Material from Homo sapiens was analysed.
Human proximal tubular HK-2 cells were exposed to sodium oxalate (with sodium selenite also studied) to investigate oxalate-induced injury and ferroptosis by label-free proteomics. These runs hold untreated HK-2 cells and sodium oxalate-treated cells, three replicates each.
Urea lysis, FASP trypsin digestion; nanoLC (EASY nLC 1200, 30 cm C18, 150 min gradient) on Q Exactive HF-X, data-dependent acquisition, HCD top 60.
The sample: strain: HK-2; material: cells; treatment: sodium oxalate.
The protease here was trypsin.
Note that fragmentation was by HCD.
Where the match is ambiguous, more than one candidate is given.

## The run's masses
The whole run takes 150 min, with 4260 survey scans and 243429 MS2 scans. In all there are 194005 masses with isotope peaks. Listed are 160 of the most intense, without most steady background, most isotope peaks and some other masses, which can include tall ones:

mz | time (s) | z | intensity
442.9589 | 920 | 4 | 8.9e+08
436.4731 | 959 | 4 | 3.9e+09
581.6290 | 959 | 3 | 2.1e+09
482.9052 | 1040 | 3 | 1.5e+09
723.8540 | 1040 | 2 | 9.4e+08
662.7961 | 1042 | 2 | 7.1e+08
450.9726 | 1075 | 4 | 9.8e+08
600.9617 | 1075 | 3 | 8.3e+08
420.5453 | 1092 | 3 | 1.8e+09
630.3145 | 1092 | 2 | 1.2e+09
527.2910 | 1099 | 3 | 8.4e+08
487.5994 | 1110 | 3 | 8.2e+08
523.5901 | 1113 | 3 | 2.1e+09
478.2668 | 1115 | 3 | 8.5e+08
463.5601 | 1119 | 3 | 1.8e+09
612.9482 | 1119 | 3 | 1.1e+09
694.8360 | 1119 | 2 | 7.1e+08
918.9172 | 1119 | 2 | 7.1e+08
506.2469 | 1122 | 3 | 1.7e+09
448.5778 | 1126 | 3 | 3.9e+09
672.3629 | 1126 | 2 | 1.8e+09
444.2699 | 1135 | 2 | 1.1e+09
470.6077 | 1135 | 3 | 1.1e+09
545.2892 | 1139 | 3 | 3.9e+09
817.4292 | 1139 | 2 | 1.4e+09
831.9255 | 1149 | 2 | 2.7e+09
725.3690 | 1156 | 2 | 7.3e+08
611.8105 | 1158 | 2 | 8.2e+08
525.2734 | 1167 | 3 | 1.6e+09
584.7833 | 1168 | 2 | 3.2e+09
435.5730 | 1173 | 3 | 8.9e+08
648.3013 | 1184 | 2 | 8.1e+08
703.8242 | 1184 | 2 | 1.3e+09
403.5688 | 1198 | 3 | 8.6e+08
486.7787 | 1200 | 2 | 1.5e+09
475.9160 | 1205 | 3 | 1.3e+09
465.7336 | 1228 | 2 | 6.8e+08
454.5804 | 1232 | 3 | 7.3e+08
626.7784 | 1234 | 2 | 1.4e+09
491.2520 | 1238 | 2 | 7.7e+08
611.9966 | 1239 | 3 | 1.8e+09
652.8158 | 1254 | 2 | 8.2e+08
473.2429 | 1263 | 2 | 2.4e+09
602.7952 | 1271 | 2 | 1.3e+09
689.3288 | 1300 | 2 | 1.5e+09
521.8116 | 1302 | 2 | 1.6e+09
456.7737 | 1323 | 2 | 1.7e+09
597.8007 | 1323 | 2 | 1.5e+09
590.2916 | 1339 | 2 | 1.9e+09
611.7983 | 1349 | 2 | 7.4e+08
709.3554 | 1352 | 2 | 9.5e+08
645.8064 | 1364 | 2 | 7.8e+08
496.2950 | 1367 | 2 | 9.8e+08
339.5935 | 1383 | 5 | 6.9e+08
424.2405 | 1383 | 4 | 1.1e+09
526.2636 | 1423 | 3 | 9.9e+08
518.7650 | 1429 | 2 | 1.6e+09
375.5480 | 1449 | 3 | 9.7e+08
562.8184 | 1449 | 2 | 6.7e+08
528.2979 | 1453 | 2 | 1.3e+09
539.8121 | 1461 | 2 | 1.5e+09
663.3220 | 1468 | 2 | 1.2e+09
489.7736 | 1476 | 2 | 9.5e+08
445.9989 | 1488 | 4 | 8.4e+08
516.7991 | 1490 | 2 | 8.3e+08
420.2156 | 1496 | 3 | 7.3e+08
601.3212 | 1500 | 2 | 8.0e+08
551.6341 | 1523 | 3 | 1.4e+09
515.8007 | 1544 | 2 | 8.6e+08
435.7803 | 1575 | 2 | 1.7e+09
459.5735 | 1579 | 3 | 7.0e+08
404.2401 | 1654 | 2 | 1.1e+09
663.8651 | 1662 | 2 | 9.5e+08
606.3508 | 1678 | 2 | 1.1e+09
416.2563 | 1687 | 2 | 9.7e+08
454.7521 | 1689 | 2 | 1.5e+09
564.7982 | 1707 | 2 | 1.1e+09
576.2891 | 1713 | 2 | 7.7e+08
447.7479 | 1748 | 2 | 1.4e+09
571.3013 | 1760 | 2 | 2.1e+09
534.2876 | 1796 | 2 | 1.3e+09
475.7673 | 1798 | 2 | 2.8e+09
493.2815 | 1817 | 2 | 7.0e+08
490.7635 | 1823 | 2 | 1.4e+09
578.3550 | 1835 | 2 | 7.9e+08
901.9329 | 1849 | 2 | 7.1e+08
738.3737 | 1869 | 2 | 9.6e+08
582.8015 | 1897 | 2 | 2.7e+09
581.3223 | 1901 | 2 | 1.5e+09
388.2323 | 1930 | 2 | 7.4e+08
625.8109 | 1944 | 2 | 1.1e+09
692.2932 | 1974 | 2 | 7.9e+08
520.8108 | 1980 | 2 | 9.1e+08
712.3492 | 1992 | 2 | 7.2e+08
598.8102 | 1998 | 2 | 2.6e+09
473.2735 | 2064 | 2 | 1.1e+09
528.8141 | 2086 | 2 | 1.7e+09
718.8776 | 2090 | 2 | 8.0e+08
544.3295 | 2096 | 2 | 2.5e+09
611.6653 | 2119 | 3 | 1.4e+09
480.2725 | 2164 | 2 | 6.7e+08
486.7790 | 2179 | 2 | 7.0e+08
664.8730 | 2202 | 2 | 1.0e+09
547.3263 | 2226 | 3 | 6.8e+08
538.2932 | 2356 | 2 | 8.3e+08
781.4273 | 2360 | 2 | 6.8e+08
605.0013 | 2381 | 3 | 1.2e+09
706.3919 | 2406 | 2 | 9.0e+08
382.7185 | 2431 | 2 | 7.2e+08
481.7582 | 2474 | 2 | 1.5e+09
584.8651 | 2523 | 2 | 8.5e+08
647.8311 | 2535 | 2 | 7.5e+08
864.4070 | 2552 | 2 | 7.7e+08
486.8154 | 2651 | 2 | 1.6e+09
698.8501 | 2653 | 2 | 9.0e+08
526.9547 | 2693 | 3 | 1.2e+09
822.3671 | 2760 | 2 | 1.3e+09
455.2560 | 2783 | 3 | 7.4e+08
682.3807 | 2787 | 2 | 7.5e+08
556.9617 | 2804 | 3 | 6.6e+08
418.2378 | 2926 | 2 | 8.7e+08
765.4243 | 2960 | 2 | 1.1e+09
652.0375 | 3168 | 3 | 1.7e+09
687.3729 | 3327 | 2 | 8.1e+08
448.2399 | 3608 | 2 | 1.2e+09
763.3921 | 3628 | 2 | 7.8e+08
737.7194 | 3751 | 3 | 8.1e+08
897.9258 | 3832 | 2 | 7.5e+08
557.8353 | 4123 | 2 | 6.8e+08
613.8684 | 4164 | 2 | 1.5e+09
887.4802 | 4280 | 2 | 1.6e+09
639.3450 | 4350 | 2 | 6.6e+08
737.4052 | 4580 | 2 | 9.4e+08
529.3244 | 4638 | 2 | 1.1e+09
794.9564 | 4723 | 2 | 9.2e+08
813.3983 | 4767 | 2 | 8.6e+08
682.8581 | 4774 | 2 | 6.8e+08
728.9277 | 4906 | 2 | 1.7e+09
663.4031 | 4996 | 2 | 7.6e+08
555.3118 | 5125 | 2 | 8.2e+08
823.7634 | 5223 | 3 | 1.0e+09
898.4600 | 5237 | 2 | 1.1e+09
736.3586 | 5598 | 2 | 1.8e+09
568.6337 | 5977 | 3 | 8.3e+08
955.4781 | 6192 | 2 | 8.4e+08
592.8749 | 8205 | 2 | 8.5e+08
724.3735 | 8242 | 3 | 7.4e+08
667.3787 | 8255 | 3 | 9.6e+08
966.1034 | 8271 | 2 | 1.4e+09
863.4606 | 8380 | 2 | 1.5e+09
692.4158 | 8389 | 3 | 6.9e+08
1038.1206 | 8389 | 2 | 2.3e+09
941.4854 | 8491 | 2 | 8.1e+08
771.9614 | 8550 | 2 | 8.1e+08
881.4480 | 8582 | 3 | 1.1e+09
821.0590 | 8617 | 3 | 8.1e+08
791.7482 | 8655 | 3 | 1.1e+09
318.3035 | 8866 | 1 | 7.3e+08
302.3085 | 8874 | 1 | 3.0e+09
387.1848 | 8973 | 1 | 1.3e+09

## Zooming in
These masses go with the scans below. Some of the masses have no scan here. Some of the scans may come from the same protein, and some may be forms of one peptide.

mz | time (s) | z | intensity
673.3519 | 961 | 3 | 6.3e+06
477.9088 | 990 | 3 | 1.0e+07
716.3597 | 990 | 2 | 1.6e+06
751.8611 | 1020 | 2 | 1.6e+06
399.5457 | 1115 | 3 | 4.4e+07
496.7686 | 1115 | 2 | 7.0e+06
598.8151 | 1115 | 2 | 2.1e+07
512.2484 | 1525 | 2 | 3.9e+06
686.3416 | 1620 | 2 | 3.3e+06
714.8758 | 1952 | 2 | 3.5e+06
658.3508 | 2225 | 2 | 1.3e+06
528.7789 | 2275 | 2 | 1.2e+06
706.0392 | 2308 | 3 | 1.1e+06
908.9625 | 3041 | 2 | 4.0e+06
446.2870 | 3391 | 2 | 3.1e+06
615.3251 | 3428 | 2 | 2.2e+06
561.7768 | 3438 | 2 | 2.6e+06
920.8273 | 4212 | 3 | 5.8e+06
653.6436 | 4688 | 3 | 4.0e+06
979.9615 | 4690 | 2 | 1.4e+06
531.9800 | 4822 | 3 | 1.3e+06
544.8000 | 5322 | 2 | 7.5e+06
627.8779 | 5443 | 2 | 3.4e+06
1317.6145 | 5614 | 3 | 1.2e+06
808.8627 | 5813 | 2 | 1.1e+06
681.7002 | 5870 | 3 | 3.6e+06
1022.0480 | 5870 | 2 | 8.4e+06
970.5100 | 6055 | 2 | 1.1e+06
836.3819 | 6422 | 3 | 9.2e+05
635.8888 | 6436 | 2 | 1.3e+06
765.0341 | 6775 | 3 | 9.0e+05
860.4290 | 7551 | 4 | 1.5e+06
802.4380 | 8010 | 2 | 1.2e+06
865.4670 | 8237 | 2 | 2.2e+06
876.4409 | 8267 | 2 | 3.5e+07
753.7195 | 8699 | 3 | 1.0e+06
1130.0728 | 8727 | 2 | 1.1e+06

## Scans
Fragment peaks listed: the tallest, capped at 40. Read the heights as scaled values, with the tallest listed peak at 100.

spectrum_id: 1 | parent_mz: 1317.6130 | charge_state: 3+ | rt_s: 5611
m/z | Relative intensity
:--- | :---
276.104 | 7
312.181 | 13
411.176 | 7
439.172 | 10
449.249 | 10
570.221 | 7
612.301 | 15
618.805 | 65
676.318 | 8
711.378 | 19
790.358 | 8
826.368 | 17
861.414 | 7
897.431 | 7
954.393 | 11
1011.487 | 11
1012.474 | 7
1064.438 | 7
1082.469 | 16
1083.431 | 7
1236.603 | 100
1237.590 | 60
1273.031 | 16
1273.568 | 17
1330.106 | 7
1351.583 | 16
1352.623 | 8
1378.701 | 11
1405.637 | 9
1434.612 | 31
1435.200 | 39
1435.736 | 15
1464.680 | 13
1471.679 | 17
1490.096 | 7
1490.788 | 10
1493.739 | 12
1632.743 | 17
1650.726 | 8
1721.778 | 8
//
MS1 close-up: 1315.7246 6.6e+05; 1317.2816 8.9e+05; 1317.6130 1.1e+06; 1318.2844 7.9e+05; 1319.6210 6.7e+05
Marked peaks: 312.181 (y2) | 612.301 (y4) | 711.378 (y5) | 897.431 (y7) | 1011.487 (y8) | 1236.603 (y10) | 618.805 (y10++) | 676.318 (y11++) | 861.414 (y15++) | 1273.568 (y22++) | 1330.106 (y23++) | 276.104 (b3) | 439.172 (b4) | 954.393 (b8) | 1064.438 (b9-H2O) | 411.176 (a4)
Peptide call: GSMYMQQQQPLLSTQDFN(deam)MAADIDPQNADVYHHR [0.65]; else GSMYMQQQQPLLSTQ(deam)DFNMAADIDPQNADVYHHR [0.15]
Too few site-determining ions to place the modification firmly.
From: Mitochondrial import receptor subunit TOM70 (TOMM70, O94826), if the peptide is right

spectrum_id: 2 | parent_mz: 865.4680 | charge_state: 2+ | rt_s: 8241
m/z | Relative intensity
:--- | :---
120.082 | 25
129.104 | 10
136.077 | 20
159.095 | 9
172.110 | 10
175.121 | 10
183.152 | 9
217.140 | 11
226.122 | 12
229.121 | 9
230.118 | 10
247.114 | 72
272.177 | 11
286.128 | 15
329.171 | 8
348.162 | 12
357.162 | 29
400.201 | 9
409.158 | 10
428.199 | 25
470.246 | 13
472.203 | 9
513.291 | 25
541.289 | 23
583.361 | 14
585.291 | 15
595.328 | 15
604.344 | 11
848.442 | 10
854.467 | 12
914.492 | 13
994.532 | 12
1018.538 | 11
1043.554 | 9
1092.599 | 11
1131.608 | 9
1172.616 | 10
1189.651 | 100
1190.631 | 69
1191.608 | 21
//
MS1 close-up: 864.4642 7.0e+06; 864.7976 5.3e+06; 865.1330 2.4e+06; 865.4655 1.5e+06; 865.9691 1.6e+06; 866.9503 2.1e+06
Marked peaks: 604.344 (y5) | 848.442 (y7) | 1092.599 (y9) | 1189.651 (y10) | 595.328 (y10++) | 226.122 (b3) | 357.162 (b4) | 428.199 (b5) | 541.289 (b6) | 129.104 (y1-H2O) | 1172.616 (y10-NH3) | 329.171 (a4) | 513.291 (a6) | 286.128 (int(PGM)) | 470.246 (int(PGMAI)) | 120.082 (imm(F))
Peptide call: APGMAIPPFIMNTLEK [0.85]
From: Sideroflexin-1 (SFXN1, Q9H9B4)

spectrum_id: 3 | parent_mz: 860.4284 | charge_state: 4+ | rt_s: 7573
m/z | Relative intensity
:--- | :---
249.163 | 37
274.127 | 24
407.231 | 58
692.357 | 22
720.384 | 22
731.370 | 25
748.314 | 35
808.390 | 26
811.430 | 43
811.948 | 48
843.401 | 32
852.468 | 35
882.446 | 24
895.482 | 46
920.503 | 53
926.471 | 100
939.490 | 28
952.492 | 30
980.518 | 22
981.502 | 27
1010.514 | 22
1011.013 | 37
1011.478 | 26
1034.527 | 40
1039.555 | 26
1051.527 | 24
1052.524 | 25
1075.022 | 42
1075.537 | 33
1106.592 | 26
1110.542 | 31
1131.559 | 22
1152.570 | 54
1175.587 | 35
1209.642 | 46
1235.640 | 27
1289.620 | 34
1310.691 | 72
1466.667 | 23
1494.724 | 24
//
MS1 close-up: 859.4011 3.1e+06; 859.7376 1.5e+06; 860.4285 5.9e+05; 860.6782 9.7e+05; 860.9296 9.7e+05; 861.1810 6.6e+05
Marked peaks: 692.357 (y6) | 926.471 (y8) | 1039.555 (y9) | 895.482 (y16++) | 1010.514 (y18++) | 1075.022 (y19++) | 1131.559 (y20++) | 1011.013 (y18++ isotope)
Peptide call: MEDGSLDITQSIEDDPLLDAQLLPHHSLQAH [0.60]
From: Transmembrane protein 192 (TMEM192, Q8IY95), if the peptide is right

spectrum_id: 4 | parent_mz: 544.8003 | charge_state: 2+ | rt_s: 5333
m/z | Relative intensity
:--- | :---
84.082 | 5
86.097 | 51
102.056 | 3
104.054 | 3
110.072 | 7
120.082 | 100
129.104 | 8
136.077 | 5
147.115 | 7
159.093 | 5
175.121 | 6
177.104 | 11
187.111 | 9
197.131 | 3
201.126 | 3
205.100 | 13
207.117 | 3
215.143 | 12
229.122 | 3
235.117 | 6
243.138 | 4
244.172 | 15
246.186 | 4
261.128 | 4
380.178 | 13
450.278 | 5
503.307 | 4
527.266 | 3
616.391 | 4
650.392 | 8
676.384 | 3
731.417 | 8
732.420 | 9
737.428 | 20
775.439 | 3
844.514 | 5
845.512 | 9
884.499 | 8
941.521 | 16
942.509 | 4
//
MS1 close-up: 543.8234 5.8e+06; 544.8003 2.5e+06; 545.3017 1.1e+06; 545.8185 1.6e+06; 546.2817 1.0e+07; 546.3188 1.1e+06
Marked peaks: 147.115 (y1) | 650.392 (y5) | 737.428 (y6) | 884.499 (y7) | 941.521 (y8) | 205.100 (b2) | 129.104 (y1-H2O) | 177.104 (a2) | 187.111 (int(SV)) | 84.082 (imm(K-NH3)) | 102.056 (imm(E)) | 120.082 (imm(F))
Peptide call: FGFSVKEFK [0.99]
From: Phospholipid-transporting ATPase IK (ATP8B3, O60423)

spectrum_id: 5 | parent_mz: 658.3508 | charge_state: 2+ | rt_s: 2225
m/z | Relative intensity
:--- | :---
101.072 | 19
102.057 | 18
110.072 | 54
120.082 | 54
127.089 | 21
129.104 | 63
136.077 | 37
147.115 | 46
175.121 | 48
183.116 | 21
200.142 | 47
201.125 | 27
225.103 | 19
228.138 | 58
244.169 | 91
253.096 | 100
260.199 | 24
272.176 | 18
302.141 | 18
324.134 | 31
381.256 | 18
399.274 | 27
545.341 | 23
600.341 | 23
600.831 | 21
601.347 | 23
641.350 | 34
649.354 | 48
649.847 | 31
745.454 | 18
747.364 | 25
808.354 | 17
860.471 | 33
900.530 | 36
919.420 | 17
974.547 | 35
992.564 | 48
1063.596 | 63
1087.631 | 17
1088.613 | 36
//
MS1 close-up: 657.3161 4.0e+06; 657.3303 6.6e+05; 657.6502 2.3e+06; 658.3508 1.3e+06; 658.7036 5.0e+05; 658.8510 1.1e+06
Marked peaks: 175.121 (y1) | 545.341 (y5) | 992.564 (y9) | 1063.596 (y10) | 600.831 (y11++) | 253.096 (b2) | 324.134 (b3) | 974.547 (y9-H2O) | 225.103 (a2) | 649.354 (precursor-H2O++) | 649.847 (precursor-NH3++) | 110.072 (imm(H)) | 136.077 (imm(Y))
Peptide call: DHAGNYIGISLR [0.85]
From: DnaJ homolog subfamily C member 13 (DNAJC13, O75165)

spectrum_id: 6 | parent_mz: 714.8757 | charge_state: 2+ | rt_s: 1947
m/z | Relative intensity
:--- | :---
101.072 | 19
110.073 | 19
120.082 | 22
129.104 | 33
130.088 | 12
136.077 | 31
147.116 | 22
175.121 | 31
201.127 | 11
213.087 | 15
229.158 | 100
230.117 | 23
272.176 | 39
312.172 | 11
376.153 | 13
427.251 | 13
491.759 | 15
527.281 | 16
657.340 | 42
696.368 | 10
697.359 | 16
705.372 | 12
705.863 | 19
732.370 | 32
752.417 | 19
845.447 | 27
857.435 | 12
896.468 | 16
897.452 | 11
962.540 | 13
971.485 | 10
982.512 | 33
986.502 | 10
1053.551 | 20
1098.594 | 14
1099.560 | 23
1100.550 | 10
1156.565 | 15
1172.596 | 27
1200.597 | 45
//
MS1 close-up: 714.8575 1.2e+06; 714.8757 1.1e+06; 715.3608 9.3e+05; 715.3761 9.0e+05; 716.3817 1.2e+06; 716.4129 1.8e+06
Marked peaks: none made
Peptide call: unknown

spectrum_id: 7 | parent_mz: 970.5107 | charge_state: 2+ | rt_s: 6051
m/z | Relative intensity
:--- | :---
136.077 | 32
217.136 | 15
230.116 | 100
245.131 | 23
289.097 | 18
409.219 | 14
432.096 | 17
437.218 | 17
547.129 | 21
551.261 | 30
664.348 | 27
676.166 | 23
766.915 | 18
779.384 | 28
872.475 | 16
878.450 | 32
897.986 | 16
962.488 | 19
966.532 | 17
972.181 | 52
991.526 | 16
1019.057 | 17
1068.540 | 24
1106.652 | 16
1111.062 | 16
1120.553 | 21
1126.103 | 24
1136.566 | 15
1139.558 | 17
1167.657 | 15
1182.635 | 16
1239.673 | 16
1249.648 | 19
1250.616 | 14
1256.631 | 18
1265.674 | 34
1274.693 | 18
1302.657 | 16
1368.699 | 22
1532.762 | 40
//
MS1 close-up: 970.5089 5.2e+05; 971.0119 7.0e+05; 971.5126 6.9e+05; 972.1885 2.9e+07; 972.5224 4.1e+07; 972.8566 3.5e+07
Marked peaks: 1136.566 (y9) | 1249.648 (y10) | 766.915 (y13++) | 245.131 (b2) | 217.136 (a2) | 136.077 (imm(Y))
Peptide call: FPYPSVLNEEQTQFLK [0.65]
From: Very long-chain specific acyl-CoA dehydrogenase, mitochondrial (ACADVL, P49748), if the peptide is right

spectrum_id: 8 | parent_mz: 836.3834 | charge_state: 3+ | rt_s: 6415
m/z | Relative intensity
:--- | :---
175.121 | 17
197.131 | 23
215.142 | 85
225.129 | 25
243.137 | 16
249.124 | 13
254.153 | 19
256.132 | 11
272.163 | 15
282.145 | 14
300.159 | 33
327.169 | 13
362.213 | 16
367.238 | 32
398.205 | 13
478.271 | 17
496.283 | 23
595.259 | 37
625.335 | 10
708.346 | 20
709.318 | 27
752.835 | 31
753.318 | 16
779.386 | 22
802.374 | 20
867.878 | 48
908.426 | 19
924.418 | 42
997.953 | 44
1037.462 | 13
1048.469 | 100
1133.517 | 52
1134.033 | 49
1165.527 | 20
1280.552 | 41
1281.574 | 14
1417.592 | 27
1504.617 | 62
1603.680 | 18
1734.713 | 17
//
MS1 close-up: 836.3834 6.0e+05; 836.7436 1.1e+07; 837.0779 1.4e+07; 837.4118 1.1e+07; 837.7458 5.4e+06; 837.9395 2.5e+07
Marked peaks: 175.121 (y1) | 256.132 (b3) | 327.169 (b4) | 398.205 (b5)
Peptide call: (ac)-AAAAAAAGDSDSWDADAFSVEDPVR [0.60]
From: Eukaryotic translation initiation factor 3 subunit J (EIF3J, O75822), if the peptide is right

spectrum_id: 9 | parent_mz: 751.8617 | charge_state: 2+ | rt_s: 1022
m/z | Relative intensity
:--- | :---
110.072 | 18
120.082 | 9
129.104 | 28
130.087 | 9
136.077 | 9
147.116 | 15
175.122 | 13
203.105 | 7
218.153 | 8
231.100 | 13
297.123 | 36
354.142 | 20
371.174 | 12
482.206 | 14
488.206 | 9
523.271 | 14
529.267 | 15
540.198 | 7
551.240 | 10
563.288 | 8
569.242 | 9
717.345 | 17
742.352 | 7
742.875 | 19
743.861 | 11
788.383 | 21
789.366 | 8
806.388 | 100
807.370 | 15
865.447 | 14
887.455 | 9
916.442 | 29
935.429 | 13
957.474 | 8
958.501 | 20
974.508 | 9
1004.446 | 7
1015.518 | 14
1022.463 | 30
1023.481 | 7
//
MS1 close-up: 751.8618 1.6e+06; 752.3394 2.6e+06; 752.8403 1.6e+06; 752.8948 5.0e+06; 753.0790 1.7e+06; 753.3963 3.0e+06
Marked peaks: 175.122 (y1) | 529.267 (y4) | 717.345 (y6) | 788.383 (y7) | 916.442 (y8) | 1015.518 (y9) | 231.100 (b2) | 488.206 (b4) | 563.288 (y10-H2O++) | 203.105 (a2)
Peptide call: TEEQVQASTPC(cam)PR [0.99]
From: Ribosome biogenesis protein BOP1 (BOP1, Q14137)

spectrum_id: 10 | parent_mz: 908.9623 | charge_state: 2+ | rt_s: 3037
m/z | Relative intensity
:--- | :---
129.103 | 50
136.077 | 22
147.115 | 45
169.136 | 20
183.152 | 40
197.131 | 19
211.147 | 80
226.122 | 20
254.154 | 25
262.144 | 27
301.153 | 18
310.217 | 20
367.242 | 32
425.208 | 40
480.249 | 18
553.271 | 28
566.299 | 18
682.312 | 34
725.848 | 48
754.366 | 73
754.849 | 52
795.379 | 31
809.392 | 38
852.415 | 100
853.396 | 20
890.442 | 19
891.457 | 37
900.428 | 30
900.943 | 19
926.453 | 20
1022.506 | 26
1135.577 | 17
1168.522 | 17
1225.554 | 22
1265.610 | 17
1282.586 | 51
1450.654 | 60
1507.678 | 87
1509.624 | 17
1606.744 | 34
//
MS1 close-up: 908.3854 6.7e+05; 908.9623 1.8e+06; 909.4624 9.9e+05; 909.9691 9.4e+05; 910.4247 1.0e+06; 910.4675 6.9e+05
Marked peaks: 147.115 (y1) | 262.144 (y2) | 425.208 (y3) | 553.271 (y4) | 682.312 (y5) | 795.379 (y6) | 926.453 (y7) | 1168.522 (y9) | 1225.554 (y10) | 1282.586 (y11) | 1450.654 (y13) | 725.848 (y13++) | 1507.678 (y14) | 754.366 (y14++) | 1606.744 (y15) | 852.415 (y16++) | 211.147 (b2) | 310.217 (b3) | 367.242 (b4) | 891.457 (b10) | 1022.506 (b11) | 1135.577 (b12) | 129.103 (y1-H2O) | 183.152 (a2) | 900.428 (precursor-NH3++) | 169.136 (int(PV-CO)) | 197.131 (int(PV)) | 226.122 (int(GPA)) | 254.154 (int(PVG)) | 136.077 (imm(Y))
Peptide call: LPVGPAGGNQMLEQYDK [0.99]
From: Protein-L-isoaspartate(D-aspartate) O-methyltransferase (PCMT1, P22061)

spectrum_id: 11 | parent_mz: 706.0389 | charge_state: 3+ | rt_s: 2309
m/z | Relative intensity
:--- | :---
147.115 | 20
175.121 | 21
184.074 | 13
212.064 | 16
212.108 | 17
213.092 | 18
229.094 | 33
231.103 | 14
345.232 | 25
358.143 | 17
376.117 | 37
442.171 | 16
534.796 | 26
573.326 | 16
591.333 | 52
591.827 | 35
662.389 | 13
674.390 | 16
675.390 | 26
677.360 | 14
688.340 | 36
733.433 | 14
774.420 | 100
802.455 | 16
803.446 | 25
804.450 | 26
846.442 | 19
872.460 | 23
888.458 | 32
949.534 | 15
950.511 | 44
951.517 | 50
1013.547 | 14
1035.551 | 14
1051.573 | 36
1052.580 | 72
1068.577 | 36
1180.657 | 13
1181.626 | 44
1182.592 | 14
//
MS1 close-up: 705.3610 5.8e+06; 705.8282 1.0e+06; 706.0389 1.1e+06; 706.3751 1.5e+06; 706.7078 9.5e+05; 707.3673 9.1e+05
Marked peaks: 147.115 (y1) | 662.389 (y6) | 733.433 (y7) | 846.442 (y16++)
Peptide call: NPNVNLTDKDGNTALMIASK [0.60]
From: Kinase D-interacting substrate of 220 kDa (KIDINS220, Q9ULH0), if the peptide is right

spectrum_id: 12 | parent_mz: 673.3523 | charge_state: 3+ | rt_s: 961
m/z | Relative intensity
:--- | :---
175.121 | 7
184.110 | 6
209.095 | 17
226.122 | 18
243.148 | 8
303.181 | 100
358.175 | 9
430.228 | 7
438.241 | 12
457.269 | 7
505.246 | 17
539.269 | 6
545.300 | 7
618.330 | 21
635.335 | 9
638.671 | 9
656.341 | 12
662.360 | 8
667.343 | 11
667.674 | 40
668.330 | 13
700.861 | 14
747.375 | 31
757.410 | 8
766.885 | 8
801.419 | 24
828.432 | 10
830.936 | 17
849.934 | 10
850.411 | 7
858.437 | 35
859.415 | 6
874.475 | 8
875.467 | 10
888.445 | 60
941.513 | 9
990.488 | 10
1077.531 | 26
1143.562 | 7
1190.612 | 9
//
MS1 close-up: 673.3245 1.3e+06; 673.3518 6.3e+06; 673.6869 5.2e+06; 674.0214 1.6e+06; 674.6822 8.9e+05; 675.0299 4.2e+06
Marked peaks: none made
Peptide call: none found

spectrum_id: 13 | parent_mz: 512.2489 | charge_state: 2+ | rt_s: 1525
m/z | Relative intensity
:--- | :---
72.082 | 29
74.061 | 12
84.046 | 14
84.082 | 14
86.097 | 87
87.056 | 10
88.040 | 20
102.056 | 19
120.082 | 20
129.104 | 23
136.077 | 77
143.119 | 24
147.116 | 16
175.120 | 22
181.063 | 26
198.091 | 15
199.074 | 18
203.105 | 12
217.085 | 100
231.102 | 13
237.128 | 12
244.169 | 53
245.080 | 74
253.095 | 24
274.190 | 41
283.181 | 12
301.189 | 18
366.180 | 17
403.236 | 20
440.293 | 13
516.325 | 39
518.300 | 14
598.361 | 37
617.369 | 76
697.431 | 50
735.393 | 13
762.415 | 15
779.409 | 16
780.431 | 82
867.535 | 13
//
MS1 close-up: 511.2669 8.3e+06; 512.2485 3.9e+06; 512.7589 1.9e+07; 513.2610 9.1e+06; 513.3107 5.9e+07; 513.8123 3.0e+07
Marked peaks: 175.120 (y1) | 518.300 (y4) | 779.409 (y6) | 245.080 (b2) | 88.040 (a1) | 217.085 (a2) | 74.061 (imm(T)) | 84.046 (imm(E-H2O)) | 86.097 (imm(L/I)) | 87.056 (imm(N)) | 102.056 (imm(E)) | 120.082 (imm(F))
Peptide call: DENFTELR [0.20]; else DEAAYGELR [0.05]
Another sequence also explains some of the peaks.
From: Ubiquitin-conjugating enzyme E2 K (UBE2K, P61086), if the peptide is right

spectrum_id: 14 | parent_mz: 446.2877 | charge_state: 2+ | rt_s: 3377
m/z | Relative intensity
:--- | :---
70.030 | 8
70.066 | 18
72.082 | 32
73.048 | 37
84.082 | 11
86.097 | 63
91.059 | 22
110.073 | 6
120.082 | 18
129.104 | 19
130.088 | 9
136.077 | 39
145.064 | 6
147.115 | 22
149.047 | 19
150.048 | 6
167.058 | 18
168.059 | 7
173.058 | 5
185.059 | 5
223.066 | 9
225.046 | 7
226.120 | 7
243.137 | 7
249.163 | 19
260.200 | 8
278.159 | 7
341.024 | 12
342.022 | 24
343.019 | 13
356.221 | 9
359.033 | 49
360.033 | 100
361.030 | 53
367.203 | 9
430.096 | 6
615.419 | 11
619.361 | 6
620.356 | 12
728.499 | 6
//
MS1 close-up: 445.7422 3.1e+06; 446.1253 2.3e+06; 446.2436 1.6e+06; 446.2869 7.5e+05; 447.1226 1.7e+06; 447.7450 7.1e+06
Marked peaks: 147.115 (y1) | 260.200 (y2) | 615.419 (y5) | 728.499 (y6) | 130.088 (y1-NH3) | 249.163 (a2) | 356.221 (int(LEL)) | 84.082 (imm(K-NH3)) | 86.097 (imm(L/I)) | 136.077 (imm(Y))
Peptide call: YLELLLK [0.55]
From: Kinase D-interacting substrate of 220 kDa (KIDINS220, Q9ULH0), if the peptide is right

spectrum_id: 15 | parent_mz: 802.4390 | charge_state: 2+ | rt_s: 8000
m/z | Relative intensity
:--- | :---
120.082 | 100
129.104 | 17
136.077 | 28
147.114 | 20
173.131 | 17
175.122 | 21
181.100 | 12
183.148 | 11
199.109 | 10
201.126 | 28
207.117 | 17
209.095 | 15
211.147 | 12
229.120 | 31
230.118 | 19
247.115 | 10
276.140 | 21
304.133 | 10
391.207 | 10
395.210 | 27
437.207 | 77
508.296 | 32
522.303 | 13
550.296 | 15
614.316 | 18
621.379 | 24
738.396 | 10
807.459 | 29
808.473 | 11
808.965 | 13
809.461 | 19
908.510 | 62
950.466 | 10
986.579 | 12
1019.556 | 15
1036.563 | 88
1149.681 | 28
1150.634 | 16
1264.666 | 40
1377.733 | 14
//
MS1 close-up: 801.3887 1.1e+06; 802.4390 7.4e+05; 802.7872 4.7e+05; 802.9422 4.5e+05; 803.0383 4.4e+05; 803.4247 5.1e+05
Marked peaks: 175.122 (y1) | 395.210 (y3) | 508.296 (y4) | 621.379 (y5) | 807.459 (y6) | 908.510 (y7) | 1036.563 (y8) | 1264.666 (y10) | 1377.733 (y11) | 1019.556 (y8-NH3) | 209.095 (b2-H2O) | 437.207 (b4-H2O) | 550.296 (b5-H2O) | 199.109 (a2) | 201.126 (int(ID-CO)) | 211.147 (int(PI)) | 229.120 (int(ID)) | 136.077 (imm(Y))
Peptide call: EPIDIQTWILGYR [0.99]
From: Acyl-CoA:lysophosphatidylglycerol acyltransferase 1 (LPGAT1, Q92604)

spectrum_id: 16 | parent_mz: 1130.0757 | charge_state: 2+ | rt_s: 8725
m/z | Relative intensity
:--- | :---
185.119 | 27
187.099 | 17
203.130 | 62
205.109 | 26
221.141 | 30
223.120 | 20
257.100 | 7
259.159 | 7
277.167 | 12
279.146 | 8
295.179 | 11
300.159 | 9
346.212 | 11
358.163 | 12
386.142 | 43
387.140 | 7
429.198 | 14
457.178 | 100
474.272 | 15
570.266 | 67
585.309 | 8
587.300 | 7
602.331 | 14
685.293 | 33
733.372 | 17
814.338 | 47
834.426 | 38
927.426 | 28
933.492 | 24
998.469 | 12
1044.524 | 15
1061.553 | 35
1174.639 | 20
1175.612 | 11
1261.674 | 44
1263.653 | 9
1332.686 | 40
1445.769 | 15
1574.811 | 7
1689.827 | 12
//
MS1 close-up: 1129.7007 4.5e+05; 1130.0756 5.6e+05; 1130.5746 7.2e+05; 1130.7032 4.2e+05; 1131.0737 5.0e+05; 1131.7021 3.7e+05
Marked peaks: 346.212 (y3) | 474.272 (y4) | 602.331 (y5) | 733.372 (y6) | 834.426 (y7) | 933.492 (y8) | 1061.553 (y9) | 1174.639 (y10) | 1261.674 (y11) | 1332.686 (y12) | 257.100 (b2) | 386.142 (b3) | 457.178 (b4) | 570.266 (b5) | 685.293 (b6) | 814.338 (b7) | 927.426 (b8) | 998.469 (b9) | 585.309 (y5-NH3) | 1044.524 (y9-NH3) | 300.159 (int(ALD)) | 358.163 (int(LDE))
Peptide call: C(pyrocam)IEALDELASLQVTMQQAQK [0.40]
From: PC4 and SFRS1-interacting protein (PSIP1, O75475), if the peptide is right

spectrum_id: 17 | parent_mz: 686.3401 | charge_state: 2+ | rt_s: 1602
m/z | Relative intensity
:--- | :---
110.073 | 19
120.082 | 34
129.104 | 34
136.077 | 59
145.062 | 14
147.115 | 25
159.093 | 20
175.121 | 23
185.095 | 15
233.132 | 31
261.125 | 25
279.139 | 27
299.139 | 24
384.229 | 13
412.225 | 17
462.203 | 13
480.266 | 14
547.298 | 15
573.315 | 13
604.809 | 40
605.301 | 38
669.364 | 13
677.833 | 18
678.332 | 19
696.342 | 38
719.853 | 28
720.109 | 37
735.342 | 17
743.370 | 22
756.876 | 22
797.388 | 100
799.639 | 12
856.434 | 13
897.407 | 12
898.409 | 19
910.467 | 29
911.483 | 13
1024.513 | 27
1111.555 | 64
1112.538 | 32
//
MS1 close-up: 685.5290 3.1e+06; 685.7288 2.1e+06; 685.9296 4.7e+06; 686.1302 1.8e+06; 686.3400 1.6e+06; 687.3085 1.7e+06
Marked peaks: 175.121 (y1) | 480.266 (y4) | 696.342 (y6) | 797.388 (y7) | 910.467 (y8) | 1024.513 (y9) | 1111.555 (y10) | 604.809 (y11++) | 261.125 (b2) | 462.203 (b4) | 678.332 (y6-H2O) | 233.132 (a2) | 677.833 (precursor-NH3++) | 185.095 (int(PS)) | 299.139 (int(PSN)) | 412.225 (int(PSNI)) | 120.082 (imm(F)) | 136.077 (imm(Y))
Peptide call: YPSNITSETGFR [0.99]
From: Transmembrane protein 192 (TMEM192, Q8IY95)

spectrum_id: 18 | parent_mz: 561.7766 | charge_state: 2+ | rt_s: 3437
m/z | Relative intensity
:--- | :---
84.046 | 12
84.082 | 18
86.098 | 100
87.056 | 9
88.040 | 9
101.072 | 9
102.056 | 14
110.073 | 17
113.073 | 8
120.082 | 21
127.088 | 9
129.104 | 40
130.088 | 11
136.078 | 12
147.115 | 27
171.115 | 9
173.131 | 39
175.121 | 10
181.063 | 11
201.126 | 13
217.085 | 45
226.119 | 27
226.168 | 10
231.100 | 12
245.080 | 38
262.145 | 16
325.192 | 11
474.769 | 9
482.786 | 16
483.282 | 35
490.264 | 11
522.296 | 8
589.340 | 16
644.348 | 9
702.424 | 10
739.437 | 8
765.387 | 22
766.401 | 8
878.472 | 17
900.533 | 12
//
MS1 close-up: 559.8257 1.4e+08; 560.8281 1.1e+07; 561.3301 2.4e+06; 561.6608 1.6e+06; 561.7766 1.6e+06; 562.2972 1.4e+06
Marked peaks: 147.115 (y1) | 262.145 (y2) | 522.296 (y4) | 765.387 (y6) | 878.472 (y7) | 245.080 (b2) | 129.104 (y1-H2O) | 130.088 (y1-NH3) | 88.040 (a1) | 217.085 (a2) | 84.046 (imm(E-H2O)) | 84.082 (imm(K-NH3)) | 86.098 (imm(L/I)) | 101.072 (imm(Q)) | 102.056 (imm(E)) | 120.082 (imm(F))
Peptide call: DELDQFLDK [0.99]
From: Ribosome biogenesis protein BOP1 (BOP1, Q14137)

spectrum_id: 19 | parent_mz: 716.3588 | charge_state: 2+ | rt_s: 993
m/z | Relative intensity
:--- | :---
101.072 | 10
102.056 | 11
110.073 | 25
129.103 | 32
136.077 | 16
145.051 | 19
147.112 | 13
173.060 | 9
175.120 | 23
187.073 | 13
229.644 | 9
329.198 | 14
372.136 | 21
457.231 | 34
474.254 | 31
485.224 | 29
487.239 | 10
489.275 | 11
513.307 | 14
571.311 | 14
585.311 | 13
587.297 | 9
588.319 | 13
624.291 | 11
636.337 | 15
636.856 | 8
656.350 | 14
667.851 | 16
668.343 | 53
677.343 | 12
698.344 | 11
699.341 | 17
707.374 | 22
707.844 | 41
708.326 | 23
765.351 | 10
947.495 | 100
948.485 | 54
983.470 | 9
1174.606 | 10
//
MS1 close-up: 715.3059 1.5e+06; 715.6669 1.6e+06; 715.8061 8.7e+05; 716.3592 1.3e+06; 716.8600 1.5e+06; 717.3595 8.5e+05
Marked peaks: 175.120 (y1) | 329.198 (y3) | 585.311 (y7) | 656.350 (y8) | 947.495 (y11) | 474.254 (y11++) | 1174.606 (y14) | 636.337 (y15++) | 372.136 (b4) | 485.224 (b5) | 707.844 (precursor-NH3++) | 110.073 (imm(H))
Peptide call: C(cam)PGGLPGHAGGAAPGR [0.99]
From: Tumor suppressor ARF (CDKN2A, Q8N726)

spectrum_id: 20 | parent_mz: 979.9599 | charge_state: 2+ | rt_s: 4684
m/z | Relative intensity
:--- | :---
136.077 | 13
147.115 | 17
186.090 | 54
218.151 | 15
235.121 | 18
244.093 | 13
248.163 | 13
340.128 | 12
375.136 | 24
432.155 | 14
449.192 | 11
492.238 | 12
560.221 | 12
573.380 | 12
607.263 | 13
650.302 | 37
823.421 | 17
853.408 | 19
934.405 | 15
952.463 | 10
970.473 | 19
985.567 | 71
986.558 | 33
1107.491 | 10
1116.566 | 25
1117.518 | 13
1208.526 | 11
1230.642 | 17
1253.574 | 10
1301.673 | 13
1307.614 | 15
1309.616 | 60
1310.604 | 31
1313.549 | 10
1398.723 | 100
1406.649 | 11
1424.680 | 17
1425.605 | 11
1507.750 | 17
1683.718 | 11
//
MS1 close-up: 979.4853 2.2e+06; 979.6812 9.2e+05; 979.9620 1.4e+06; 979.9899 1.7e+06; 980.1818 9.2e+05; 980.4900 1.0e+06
Marked peaks: 147.115 (y1) | 248.163 (y2) | 492.238 (y4) | 607.263 (y5) | 853.408 (y7) | 952.463 (y8) | 1309.616 (y11) | 1683.718 (y14) | 650.302 (b5) | 1253.574 (b10) | 1406.649 (y12-H2O) | 375.136 (int(MQD))
Peptide call: KFMQDPMEVFVDDETK [0.99]
From: ATP-dependent RNA helicase DDX39A (DDX39A, O00148)

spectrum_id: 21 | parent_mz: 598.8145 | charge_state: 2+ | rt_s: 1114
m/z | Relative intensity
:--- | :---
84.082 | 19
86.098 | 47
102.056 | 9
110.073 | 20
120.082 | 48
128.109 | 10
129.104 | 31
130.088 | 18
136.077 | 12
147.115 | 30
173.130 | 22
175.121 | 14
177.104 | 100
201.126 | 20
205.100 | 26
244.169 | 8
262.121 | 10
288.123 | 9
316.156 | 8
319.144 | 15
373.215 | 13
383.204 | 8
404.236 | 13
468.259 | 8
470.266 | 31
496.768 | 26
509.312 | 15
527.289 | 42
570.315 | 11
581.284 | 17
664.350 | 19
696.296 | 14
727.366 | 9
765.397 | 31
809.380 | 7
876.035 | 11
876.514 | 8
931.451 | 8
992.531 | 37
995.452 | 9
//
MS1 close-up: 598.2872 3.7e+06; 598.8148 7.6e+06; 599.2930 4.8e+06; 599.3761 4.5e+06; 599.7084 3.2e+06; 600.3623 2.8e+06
Marked peaks: 147.115 (y1) | 373.215 (y3) | 470.266 (y4) | 527.289 (y5) | 664.350 (y6) | 765.397 (y7) | 383.204 (y7++) | 468.259 (y9++) | 992.531 (y10) | 496.768 (y10++) | 205.100 (b2) | 262.121 (b3) | 319.144 (b4) | 727.366 (b8) | 129.104 (y1-H2O) | 130.088 (y1-NH3) | 177.104 (a2) | 84.082 (imm(K-NH3)) | 86.098 (imm(L/I)) | 102.056 (imm(E)) | 110.073 (imm(H)) | 120.082 (imm(F))
Peptide call: GFGGITHGPPEK [0.99]
From: Very long-chain specific acyl-CoA dehydrogenase, mitochondrial (ACADVL, P49748)

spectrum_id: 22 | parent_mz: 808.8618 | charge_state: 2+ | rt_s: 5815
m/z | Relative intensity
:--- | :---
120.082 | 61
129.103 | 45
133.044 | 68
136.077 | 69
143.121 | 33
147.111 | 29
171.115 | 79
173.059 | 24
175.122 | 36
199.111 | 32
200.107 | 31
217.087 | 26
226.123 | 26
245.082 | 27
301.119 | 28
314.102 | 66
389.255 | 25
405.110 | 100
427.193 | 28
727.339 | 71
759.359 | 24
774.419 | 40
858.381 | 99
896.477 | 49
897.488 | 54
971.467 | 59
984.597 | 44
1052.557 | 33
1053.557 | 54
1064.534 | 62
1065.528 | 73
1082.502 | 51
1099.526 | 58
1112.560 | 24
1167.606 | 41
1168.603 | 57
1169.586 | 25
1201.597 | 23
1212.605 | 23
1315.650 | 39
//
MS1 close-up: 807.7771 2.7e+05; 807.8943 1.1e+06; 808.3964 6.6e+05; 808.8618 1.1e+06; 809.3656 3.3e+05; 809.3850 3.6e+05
Marked peaks: 147.111 (y1) | 727.339 (y7) | 858.381 (y8) | 971.467 (y9) | 1099.526 (y10) | 1212.605 (y11) | 245.082 (b2) | 405.110 (b3) | 759.359 (b6) | 129.103 (y1-H2O) | 1082.502 (y10-NH3) | 217.087 (a2) | 120.082 (imm(F)) | 133.044 (imm(C(cam)))
Peptide call: DEC(cam)IQIMGGMGFMK [0.99]
From: Very long-chain specific acyl-CoA dehydrogenase, mitochondrial (ACADVL, P49748)

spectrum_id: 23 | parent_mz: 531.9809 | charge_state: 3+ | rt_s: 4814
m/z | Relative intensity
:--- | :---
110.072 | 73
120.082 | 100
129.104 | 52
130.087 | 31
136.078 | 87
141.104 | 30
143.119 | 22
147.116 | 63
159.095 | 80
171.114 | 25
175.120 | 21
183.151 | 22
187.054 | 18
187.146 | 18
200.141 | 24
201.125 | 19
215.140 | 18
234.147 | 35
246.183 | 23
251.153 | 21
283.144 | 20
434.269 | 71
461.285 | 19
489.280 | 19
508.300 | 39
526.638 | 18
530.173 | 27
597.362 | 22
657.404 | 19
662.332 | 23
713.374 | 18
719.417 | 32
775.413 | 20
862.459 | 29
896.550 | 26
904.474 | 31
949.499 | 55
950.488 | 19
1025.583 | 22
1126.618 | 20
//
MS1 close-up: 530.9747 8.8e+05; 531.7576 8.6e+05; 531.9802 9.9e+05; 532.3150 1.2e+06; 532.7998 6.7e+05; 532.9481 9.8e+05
Marked peaks: 246.183 (y2) | 862.459 (y8) | 949.499 (y9) | 129.104 (y1-H2O) | 130.087 (y1-NH3) | 141.104 (a2) | 110.072 (imm(H))
Peptide call: APILHLSGMDVTIVK [0.60]
From: Acylglycerol kinase, mitochondrial (AGK, Q53H12), if the peptide is right

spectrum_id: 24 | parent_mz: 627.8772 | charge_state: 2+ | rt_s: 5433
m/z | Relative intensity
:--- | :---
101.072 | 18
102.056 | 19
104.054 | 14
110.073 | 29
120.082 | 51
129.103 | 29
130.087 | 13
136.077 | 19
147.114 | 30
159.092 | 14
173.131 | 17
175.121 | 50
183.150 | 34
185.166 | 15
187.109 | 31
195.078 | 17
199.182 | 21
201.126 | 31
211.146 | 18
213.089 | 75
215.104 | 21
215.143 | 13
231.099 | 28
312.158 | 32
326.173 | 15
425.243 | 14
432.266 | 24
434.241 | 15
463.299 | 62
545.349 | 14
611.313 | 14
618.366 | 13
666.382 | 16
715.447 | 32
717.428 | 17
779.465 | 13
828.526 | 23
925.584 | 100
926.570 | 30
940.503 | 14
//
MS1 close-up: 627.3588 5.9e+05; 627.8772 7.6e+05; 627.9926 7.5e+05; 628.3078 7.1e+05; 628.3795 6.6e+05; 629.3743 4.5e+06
Marked peaks: 147.114 (y1) | 715.447 (y6) | 828.526 (y7) | 925.584 (y8) | 463.299 (y8++) | 231.099 (b2) | 129.103 (y1-H2O) | 130.087 (y1-NH3) | 213.089 (b2-H2O) | 312.158 (b3-H2O) | 102.056 (a1) | 326.173 (int(PLD)) | 425.243 (int(VPLD)) | 101.072 (imm(Q))
Peptide call: ETVPLDVLQIK [0.99]
From: Acylglycerol kinase, mitochondrial (AGK, Q53H12)

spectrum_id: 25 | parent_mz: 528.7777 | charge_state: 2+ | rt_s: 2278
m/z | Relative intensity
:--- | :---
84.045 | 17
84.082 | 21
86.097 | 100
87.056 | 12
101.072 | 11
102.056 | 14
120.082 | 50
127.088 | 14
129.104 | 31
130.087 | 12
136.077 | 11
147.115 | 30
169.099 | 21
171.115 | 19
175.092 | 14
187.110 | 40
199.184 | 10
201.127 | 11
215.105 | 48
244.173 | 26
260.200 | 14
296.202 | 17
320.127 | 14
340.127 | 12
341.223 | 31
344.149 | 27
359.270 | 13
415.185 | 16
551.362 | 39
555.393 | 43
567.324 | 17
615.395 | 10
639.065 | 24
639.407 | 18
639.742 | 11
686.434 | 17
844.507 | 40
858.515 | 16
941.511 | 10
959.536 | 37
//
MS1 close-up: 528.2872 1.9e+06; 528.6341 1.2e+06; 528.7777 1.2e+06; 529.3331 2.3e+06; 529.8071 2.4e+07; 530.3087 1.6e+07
Marked peaks: 147.115 (y1) | 244.173 (y2) | 341.223 (y3) | 567.324 (y5) | 941.511 (y9) | 320.127 (b3) | 129.104 (y1-H2O) | 130.087 (y1-NH3) | 84.045 (imm(E-H2O)) | 84.082 (imm(K-NH3)) | 102.056 (imm(E)) | 120.082 (imm(F))
Peptide call: DGFAVPEPPK [0.99]
From: ATP-dependent RNA helicase DDX42 (DDX42, Q86XP3)

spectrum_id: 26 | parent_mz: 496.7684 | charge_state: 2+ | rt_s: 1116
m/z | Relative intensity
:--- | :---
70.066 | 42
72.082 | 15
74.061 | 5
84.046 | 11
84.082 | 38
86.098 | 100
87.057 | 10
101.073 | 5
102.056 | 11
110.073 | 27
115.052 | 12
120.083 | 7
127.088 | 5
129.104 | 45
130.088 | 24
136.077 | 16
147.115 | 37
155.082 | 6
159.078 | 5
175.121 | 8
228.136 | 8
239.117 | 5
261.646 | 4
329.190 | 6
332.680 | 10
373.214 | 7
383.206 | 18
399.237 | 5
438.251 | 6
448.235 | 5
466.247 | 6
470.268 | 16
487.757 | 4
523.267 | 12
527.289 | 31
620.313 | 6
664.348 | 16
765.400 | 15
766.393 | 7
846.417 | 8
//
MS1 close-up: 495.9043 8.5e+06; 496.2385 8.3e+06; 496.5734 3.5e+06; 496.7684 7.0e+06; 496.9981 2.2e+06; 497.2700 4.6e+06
Against scan 21, this peptide measures about 204.09 Da lighter. The two peak together, so the shorter may have broken off the longer in the ion source. Recurring here: that scan's y1, y3, y4, y5, y6, y7 and y7++. Shifted by that mass: that scan's b4 to 115.052 (b2 here), b8 to 523.267 (b6 here).
Marked peaks: 147.115 (y1) | 373.214 (y3) | 470.268 (y4) | 527.289 (y5) | 664.348 (y6) | 332.680 (y6++) | 765.400 (y7) | 383.206 (y7++) | 115.052 (b2) | 228.136 (b3) | 329.190 (b4) | 466.247 (b5) | 523.267 (b6) | 620.313 (b7) | 846.417 (b9) | 129.104 (y1-H2O) | 130.088 (y1-NH3) | 448.235 (b5-H2O) | 87.057 (a2) | 438.251 (a5) | 487.757 (precursor-H2O++) | 127.088 (int(GP-CO)) | 155.082 (int(GP)) | 239.117 (int(TH)) | 70.066 (imm(P)) | 74.061 (imm(T)) | 84.046 (imm(E-H2O)) | 84.082 (imm(K-NH3)) | 86.098 (imm(L/I)) | 102.056 (imm(E)) | 110.073 (imm(H))
Peptide call: GGITHGPPEK [0.99]
From: Very long-chain specific acyl-CoA dehydrogenase, mitochondrial (ACADVL, P49748)

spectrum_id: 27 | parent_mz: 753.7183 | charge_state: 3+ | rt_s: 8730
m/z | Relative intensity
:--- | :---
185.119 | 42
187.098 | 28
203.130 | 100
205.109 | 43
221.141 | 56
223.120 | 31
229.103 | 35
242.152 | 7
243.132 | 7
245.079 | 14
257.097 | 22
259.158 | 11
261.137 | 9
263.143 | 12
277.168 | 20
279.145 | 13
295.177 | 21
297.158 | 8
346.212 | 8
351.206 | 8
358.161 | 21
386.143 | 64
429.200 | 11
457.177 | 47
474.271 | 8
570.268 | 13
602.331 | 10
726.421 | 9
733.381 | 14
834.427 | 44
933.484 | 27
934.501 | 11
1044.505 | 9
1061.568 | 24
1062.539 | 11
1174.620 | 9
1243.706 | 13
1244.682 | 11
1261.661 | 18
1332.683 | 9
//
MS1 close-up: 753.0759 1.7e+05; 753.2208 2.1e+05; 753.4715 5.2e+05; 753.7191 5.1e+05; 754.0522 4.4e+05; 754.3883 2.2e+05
Marked peaks: 346.212 (y3) | 474.271 (y4) | 602.331 (y5) | 733.381 (y6) | 834.427 (y7) | 933.484 (y8) | 1061.568 (y9) | 1174.620 (y10) | 1261.661 (y11) | 1332.683 (y12) | 257.097 (b2) | 386.143 (b3) | 457.177 (b4) | 570.268 (b5) | 1044.505 (y9-NH3) | 229.103 (a2) | 358.161 (int(LDE)) | 429.200 (int(EALD))
Peptide call: C(pyrocam)IEALDELASLQVTMQQAQK [0.75]
From: PC4 and SFRS1-interacting protein (PSIP1, O75475), if the peptide is right

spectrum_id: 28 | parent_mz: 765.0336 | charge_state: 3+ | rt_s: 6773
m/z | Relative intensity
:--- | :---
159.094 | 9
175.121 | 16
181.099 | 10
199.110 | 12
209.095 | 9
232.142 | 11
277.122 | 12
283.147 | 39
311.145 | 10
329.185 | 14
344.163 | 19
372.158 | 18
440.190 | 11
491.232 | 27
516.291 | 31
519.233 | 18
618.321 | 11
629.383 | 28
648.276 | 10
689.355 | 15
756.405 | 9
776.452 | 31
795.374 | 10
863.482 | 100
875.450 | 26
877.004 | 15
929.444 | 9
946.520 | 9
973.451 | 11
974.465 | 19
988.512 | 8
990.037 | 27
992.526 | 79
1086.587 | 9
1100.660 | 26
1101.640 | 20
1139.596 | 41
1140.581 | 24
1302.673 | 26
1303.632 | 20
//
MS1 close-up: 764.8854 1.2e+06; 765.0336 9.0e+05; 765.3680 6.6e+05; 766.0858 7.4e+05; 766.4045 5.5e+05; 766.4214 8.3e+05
Marked peaks: 175.121 (y1) | 232.142 (y2) | 795.374 (y7) | 159.094 (imm(W))
Peptide call: VPLEWYDDFPHVGYDLDGR [0.40]
From: Ribosome biogenesis protein BOP1 (BOP1, Q14137), if the peptide is right

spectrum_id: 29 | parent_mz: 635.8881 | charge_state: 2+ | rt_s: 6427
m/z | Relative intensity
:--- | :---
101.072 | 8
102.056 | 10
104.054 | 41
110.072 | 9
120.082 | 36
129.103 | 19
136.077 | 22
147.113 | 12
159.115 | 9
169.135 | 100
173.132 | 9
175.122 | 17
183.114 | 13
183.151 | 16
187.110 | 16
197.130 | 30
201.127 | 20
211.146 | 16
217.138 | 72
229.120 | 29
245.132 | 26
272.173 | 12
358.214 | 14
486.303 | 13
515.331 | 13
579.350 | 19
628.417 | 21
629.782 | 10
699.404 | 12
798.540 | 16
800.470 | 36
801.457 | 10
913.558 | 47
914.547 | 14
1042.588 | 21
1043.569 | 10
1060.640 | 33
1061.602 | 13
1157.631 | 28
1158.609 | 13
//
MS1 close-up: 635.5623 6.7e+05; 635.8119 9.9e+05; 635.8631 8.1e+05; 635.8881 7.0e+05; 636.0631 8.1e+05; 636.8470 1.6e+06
Marked peaks: 175.122 (y1) | 272.173 (y2) | 486.303 (y4) | 699.404 (y6) | 800.470 (y7) | 913.558 (y8) | 1060.640 (y9) | 579.350 (y10++) | 211.146 (b2) | 358.214 (b3) | 1042.588 (y9-H2O) | 183.151 (a2) | 120.082 (imm(F))
Peptide call: LPFLTNVTLPR [0.99]
From: Acyl-CoA:lysophosphatidylglycerol acyltransferase 1 (LPGAT1, Q92604)

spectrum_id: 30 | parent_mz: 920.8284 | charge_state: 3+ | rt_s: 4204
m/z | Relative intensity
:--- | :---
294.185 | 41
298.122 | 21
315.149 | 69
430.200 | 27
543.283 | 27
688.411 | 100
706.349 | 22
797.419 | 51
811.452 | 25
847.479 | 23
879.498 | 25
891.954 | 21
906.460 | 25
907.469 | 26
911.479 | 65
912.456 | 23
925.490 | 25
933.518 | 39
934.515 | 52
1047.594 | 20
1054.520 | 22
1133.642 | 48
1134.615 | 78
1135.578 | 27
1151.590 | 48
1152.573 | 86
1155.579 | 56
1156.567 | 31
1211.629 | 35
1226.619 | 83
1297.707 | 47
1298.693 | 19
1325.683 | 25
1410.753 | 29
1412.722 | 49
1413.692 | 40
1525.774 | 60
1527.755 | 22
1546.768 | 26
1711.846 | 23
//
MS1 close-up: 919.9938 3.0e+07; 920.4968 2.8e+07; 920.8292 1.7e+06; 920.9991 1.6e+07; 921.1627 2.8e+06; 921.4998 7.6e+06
Marked peaks: 811.452 (y9) | 1211.629 (y15) | 891.954 (y22++) | 879.498 (b10)
Peptide call: PVEAAVVAAAVPSSGSGVGGGGTAGPGTGGLPR [0.45]
From: Mitochondrial import receptor subunit TOM70 (TOMM70, O94826), if the peptide is right

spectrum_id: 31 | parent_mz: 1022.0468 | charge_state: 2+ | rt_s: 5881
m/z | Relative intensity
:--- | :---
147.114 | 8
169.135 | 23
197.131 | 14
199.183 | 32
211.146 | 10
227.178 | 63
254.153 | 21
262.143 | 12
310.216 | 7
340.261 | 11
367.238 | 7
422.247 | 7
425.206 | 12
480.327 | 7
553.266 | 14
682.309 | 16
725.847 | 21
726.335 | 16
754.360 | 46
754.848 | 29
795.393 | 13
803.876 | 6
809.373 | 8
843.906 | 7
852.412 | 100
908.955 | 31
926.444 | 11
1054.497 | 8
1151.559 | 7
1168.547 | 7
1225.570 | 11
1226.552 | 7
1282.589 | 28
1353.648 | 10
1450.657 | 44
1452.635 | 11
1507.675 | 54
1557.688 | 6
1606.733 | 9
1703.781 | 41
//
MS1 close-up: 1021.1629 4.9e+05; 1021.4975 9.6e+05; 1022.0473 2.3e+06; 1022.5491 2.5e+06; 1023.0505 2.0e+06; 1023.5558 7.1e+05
Relative to scan 10, this peptide measures about 226.17 Da heavier. Recurring here: scan 10's y10, y11, y13, y13++, y14, y14++, y15 and y16++.
Marked peaks: 147.114 (y1) | 262.143 (y2) | 425.206 (y3) | 553.266 (y4) | 682.309 (y5) | 795.393 (y6) | 926.444 (y7) | 1054.497 (y8) | 1168.547 (y9) | 1225.570 (y10) | 1282.589 (y11) | 1450.657 (y13) | 725.847 (y13++) | 1507.675 (y14) | 754.360 (y14++) | 1606.733 (y15) | 803.876 (y15++) | 1703.781 (y16) | 852.412 (y16++) | 908.955 (y17++) | 227.178 (b2) | 340.261 (b3) | 843.906 (y16-NH3++) | 199.183 (a2) | 169.135 (int(PV-CO)) | 197.131 (int(PV)) | 211.146 (int(LP)) | 254.153 (int(PVG)) | 310.216 (int(LPV)) | 367.238 (int(LPVG))
Peptide call: LILPVGPAGGNQMLEQYDK [0.99]
From: Protein-L-isoaspartate(D-aspartate) O-methyltransferase (PCMT1, P22061)

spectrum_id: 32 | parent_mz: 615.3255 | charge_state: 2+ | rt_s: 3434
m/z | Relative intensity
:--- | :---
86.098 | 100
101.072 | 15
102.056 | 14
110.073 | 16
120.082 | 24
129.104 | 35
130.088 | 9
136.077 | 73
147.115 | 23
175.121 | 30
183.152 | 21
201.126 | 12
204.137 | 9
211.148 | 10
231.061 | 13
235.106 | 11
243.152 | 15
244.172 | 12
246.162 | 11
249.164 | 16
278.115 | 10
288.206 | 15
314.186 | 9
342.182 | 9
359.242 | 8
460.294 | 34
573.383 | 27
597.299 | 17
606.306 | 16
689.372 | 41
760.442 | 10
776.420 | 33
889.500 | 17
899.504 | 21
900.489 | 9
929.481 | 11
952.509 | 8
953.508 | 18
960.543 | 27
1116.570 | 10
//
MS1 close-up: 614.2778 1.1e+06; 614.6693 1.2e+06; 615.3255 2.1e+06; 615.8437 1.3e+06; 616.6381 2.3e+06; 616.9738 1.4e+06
Marked peaks: none made
Peptide call: unassigned

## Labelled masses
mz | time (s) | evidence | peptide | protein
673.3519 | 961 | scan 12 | no label | -
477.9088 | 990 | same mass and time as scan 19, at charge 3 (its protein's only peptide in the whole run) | C(cam)PGGLPGHAGGAAPGR | CDKN2A (rests on one peptide)
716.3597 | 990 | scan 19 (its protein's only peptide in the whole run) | C(cam)PGGLPGHAGGAAPGR | CDKN2A (rests on one peptide)
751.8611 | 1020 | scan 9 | TEEQVQASTPC(cam)PR | BOP1
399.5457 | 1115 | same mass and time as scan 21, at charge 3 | GFGGITHGPPEK | ACADVL
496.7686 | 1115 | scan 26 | GGITHGPPEK | ACADVL
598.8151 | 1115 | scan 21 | GFGGITHGPPEK | ACADVL
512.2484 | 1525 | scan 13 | DENFTELR (only a guess) | UBE2K, if the peptide is right
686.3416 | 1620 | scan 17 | YPSNITSETGFR | TMEM192
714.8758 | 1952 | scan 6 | no label | -
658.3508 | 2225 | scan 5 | DHAGNYIGISLR | DNAJC13
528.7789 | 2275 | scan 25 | DGFAVPEPPK | DDX42
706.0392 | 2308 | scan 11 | NPNVNLTDKDGNTALMIASK (uncertain) | KIDINS220, if the peptide is right
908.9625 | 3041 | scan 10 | LPVGPAGGNQMLEQYDK | PCMT1
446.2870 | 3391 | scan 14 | YLELLLK (uncertain) | KIDINS220, if the peptide is right
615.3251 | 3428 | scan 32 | no label | -
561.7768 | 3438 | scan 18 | DELDQFLDK | BOP1
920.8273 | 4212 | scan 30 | PVEAAVVAAAVPSSGSGVGGGGTAGPGTGGLPR (only a guess) | TOMM70, if the peptide is right
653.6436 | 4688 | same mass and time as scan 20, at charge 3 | KFMQDPMEVFVDDETK | DDX39A
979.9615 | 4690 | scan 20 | KFMQDPMEVFVDDETK | DDX39A
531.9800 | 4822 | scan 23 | APILHLSGMDVTIVK (uncertain) | AGK, if the peptide is right
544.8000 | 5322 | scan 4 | FGFSVKEFK | ATP8B3
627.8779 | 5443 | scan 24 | ETVPLDVLQIK | AGK
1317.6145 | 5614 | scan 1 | GSMYMQQQQPLLSTQDFN(deam)MAADIDPQNADVYHHR (uncertain) | TOMM70, if the peptide is right
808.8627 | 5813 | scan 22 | DEC(cam)IQIMGGMGFMK | ACADVL
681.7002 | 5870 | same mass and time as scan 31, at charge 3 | LILPVGPAGGNQMLEQYDK | PCMT1
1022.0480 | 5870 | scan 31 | LILPVGPAGGNQMLEQYDK | PCMT1
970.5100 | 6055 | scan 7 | FPYPSVLNEEQTQFLK (uncertain) | ACADVL, if the peptide is right
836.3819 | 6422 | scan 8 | (ac)-AAAAAAAGDSDSWDADAFSVEDPVR (uncertain) | EIF3J, if the peptide is right
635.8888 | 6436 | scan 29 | LPFLTNVTLPR | LPGAT1
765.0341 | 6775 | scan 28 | VPLEWYDDFPHVGYDLDGR (only a guess) | BOP1, if the peptide is right
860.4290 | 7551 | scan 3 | MEDGSLDITQSIEDDPLLDAQLLPHHSLQAH (uncertain) | TMEM192, if the peptide is right
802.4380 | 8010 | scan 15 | EPIDIQTWILGYR | LPGAT1
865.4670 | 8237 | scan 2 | APGMAIPPFIMNTLEK | SFXN1
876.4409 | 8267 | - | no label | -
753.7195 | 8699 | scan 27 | C(pyrocam)IEALDELASLQVTMQQAQK (uncertain) | PSIP1, if the peptide is right
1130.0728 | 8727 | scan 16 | C(pyrocam)IEALDELASLQVTMQQAQK (only a guess) | PSIP1, if the peptide is right

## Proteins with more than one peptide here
- Scans 9 and 18: 2 peptides of Ribosome biogenesis protein BOP1 (BOP1, Q14137). These scans cover residues 98-110 and 167-175 of its 746 residues. Scan 28 may belong here too.
- Scans 10 and 31: 2 peptides of Protein-L-isoaspartate(D-aspartate) O-methyltransferase (PCMT1, P22061). These scans cover residues 179-197 of its 227 residues.
- Scans 15 and 29: 2 peptides of Acyl-CoA:lysophosphatidylglycerol acyltransferase 1 (LPGAT1, Q92604). These scans cover residues 204-214 and 263-275 of its 370 residues.
- Scans 21, 22 and 26: 3 peptides of Very long-chain specific acyl-CoA dehydrogenase, mitochondrial (ACADVL, P49748). These scans cover residues 287-298 and 431-444 of its 655 residues. Scan 7 may belong here too.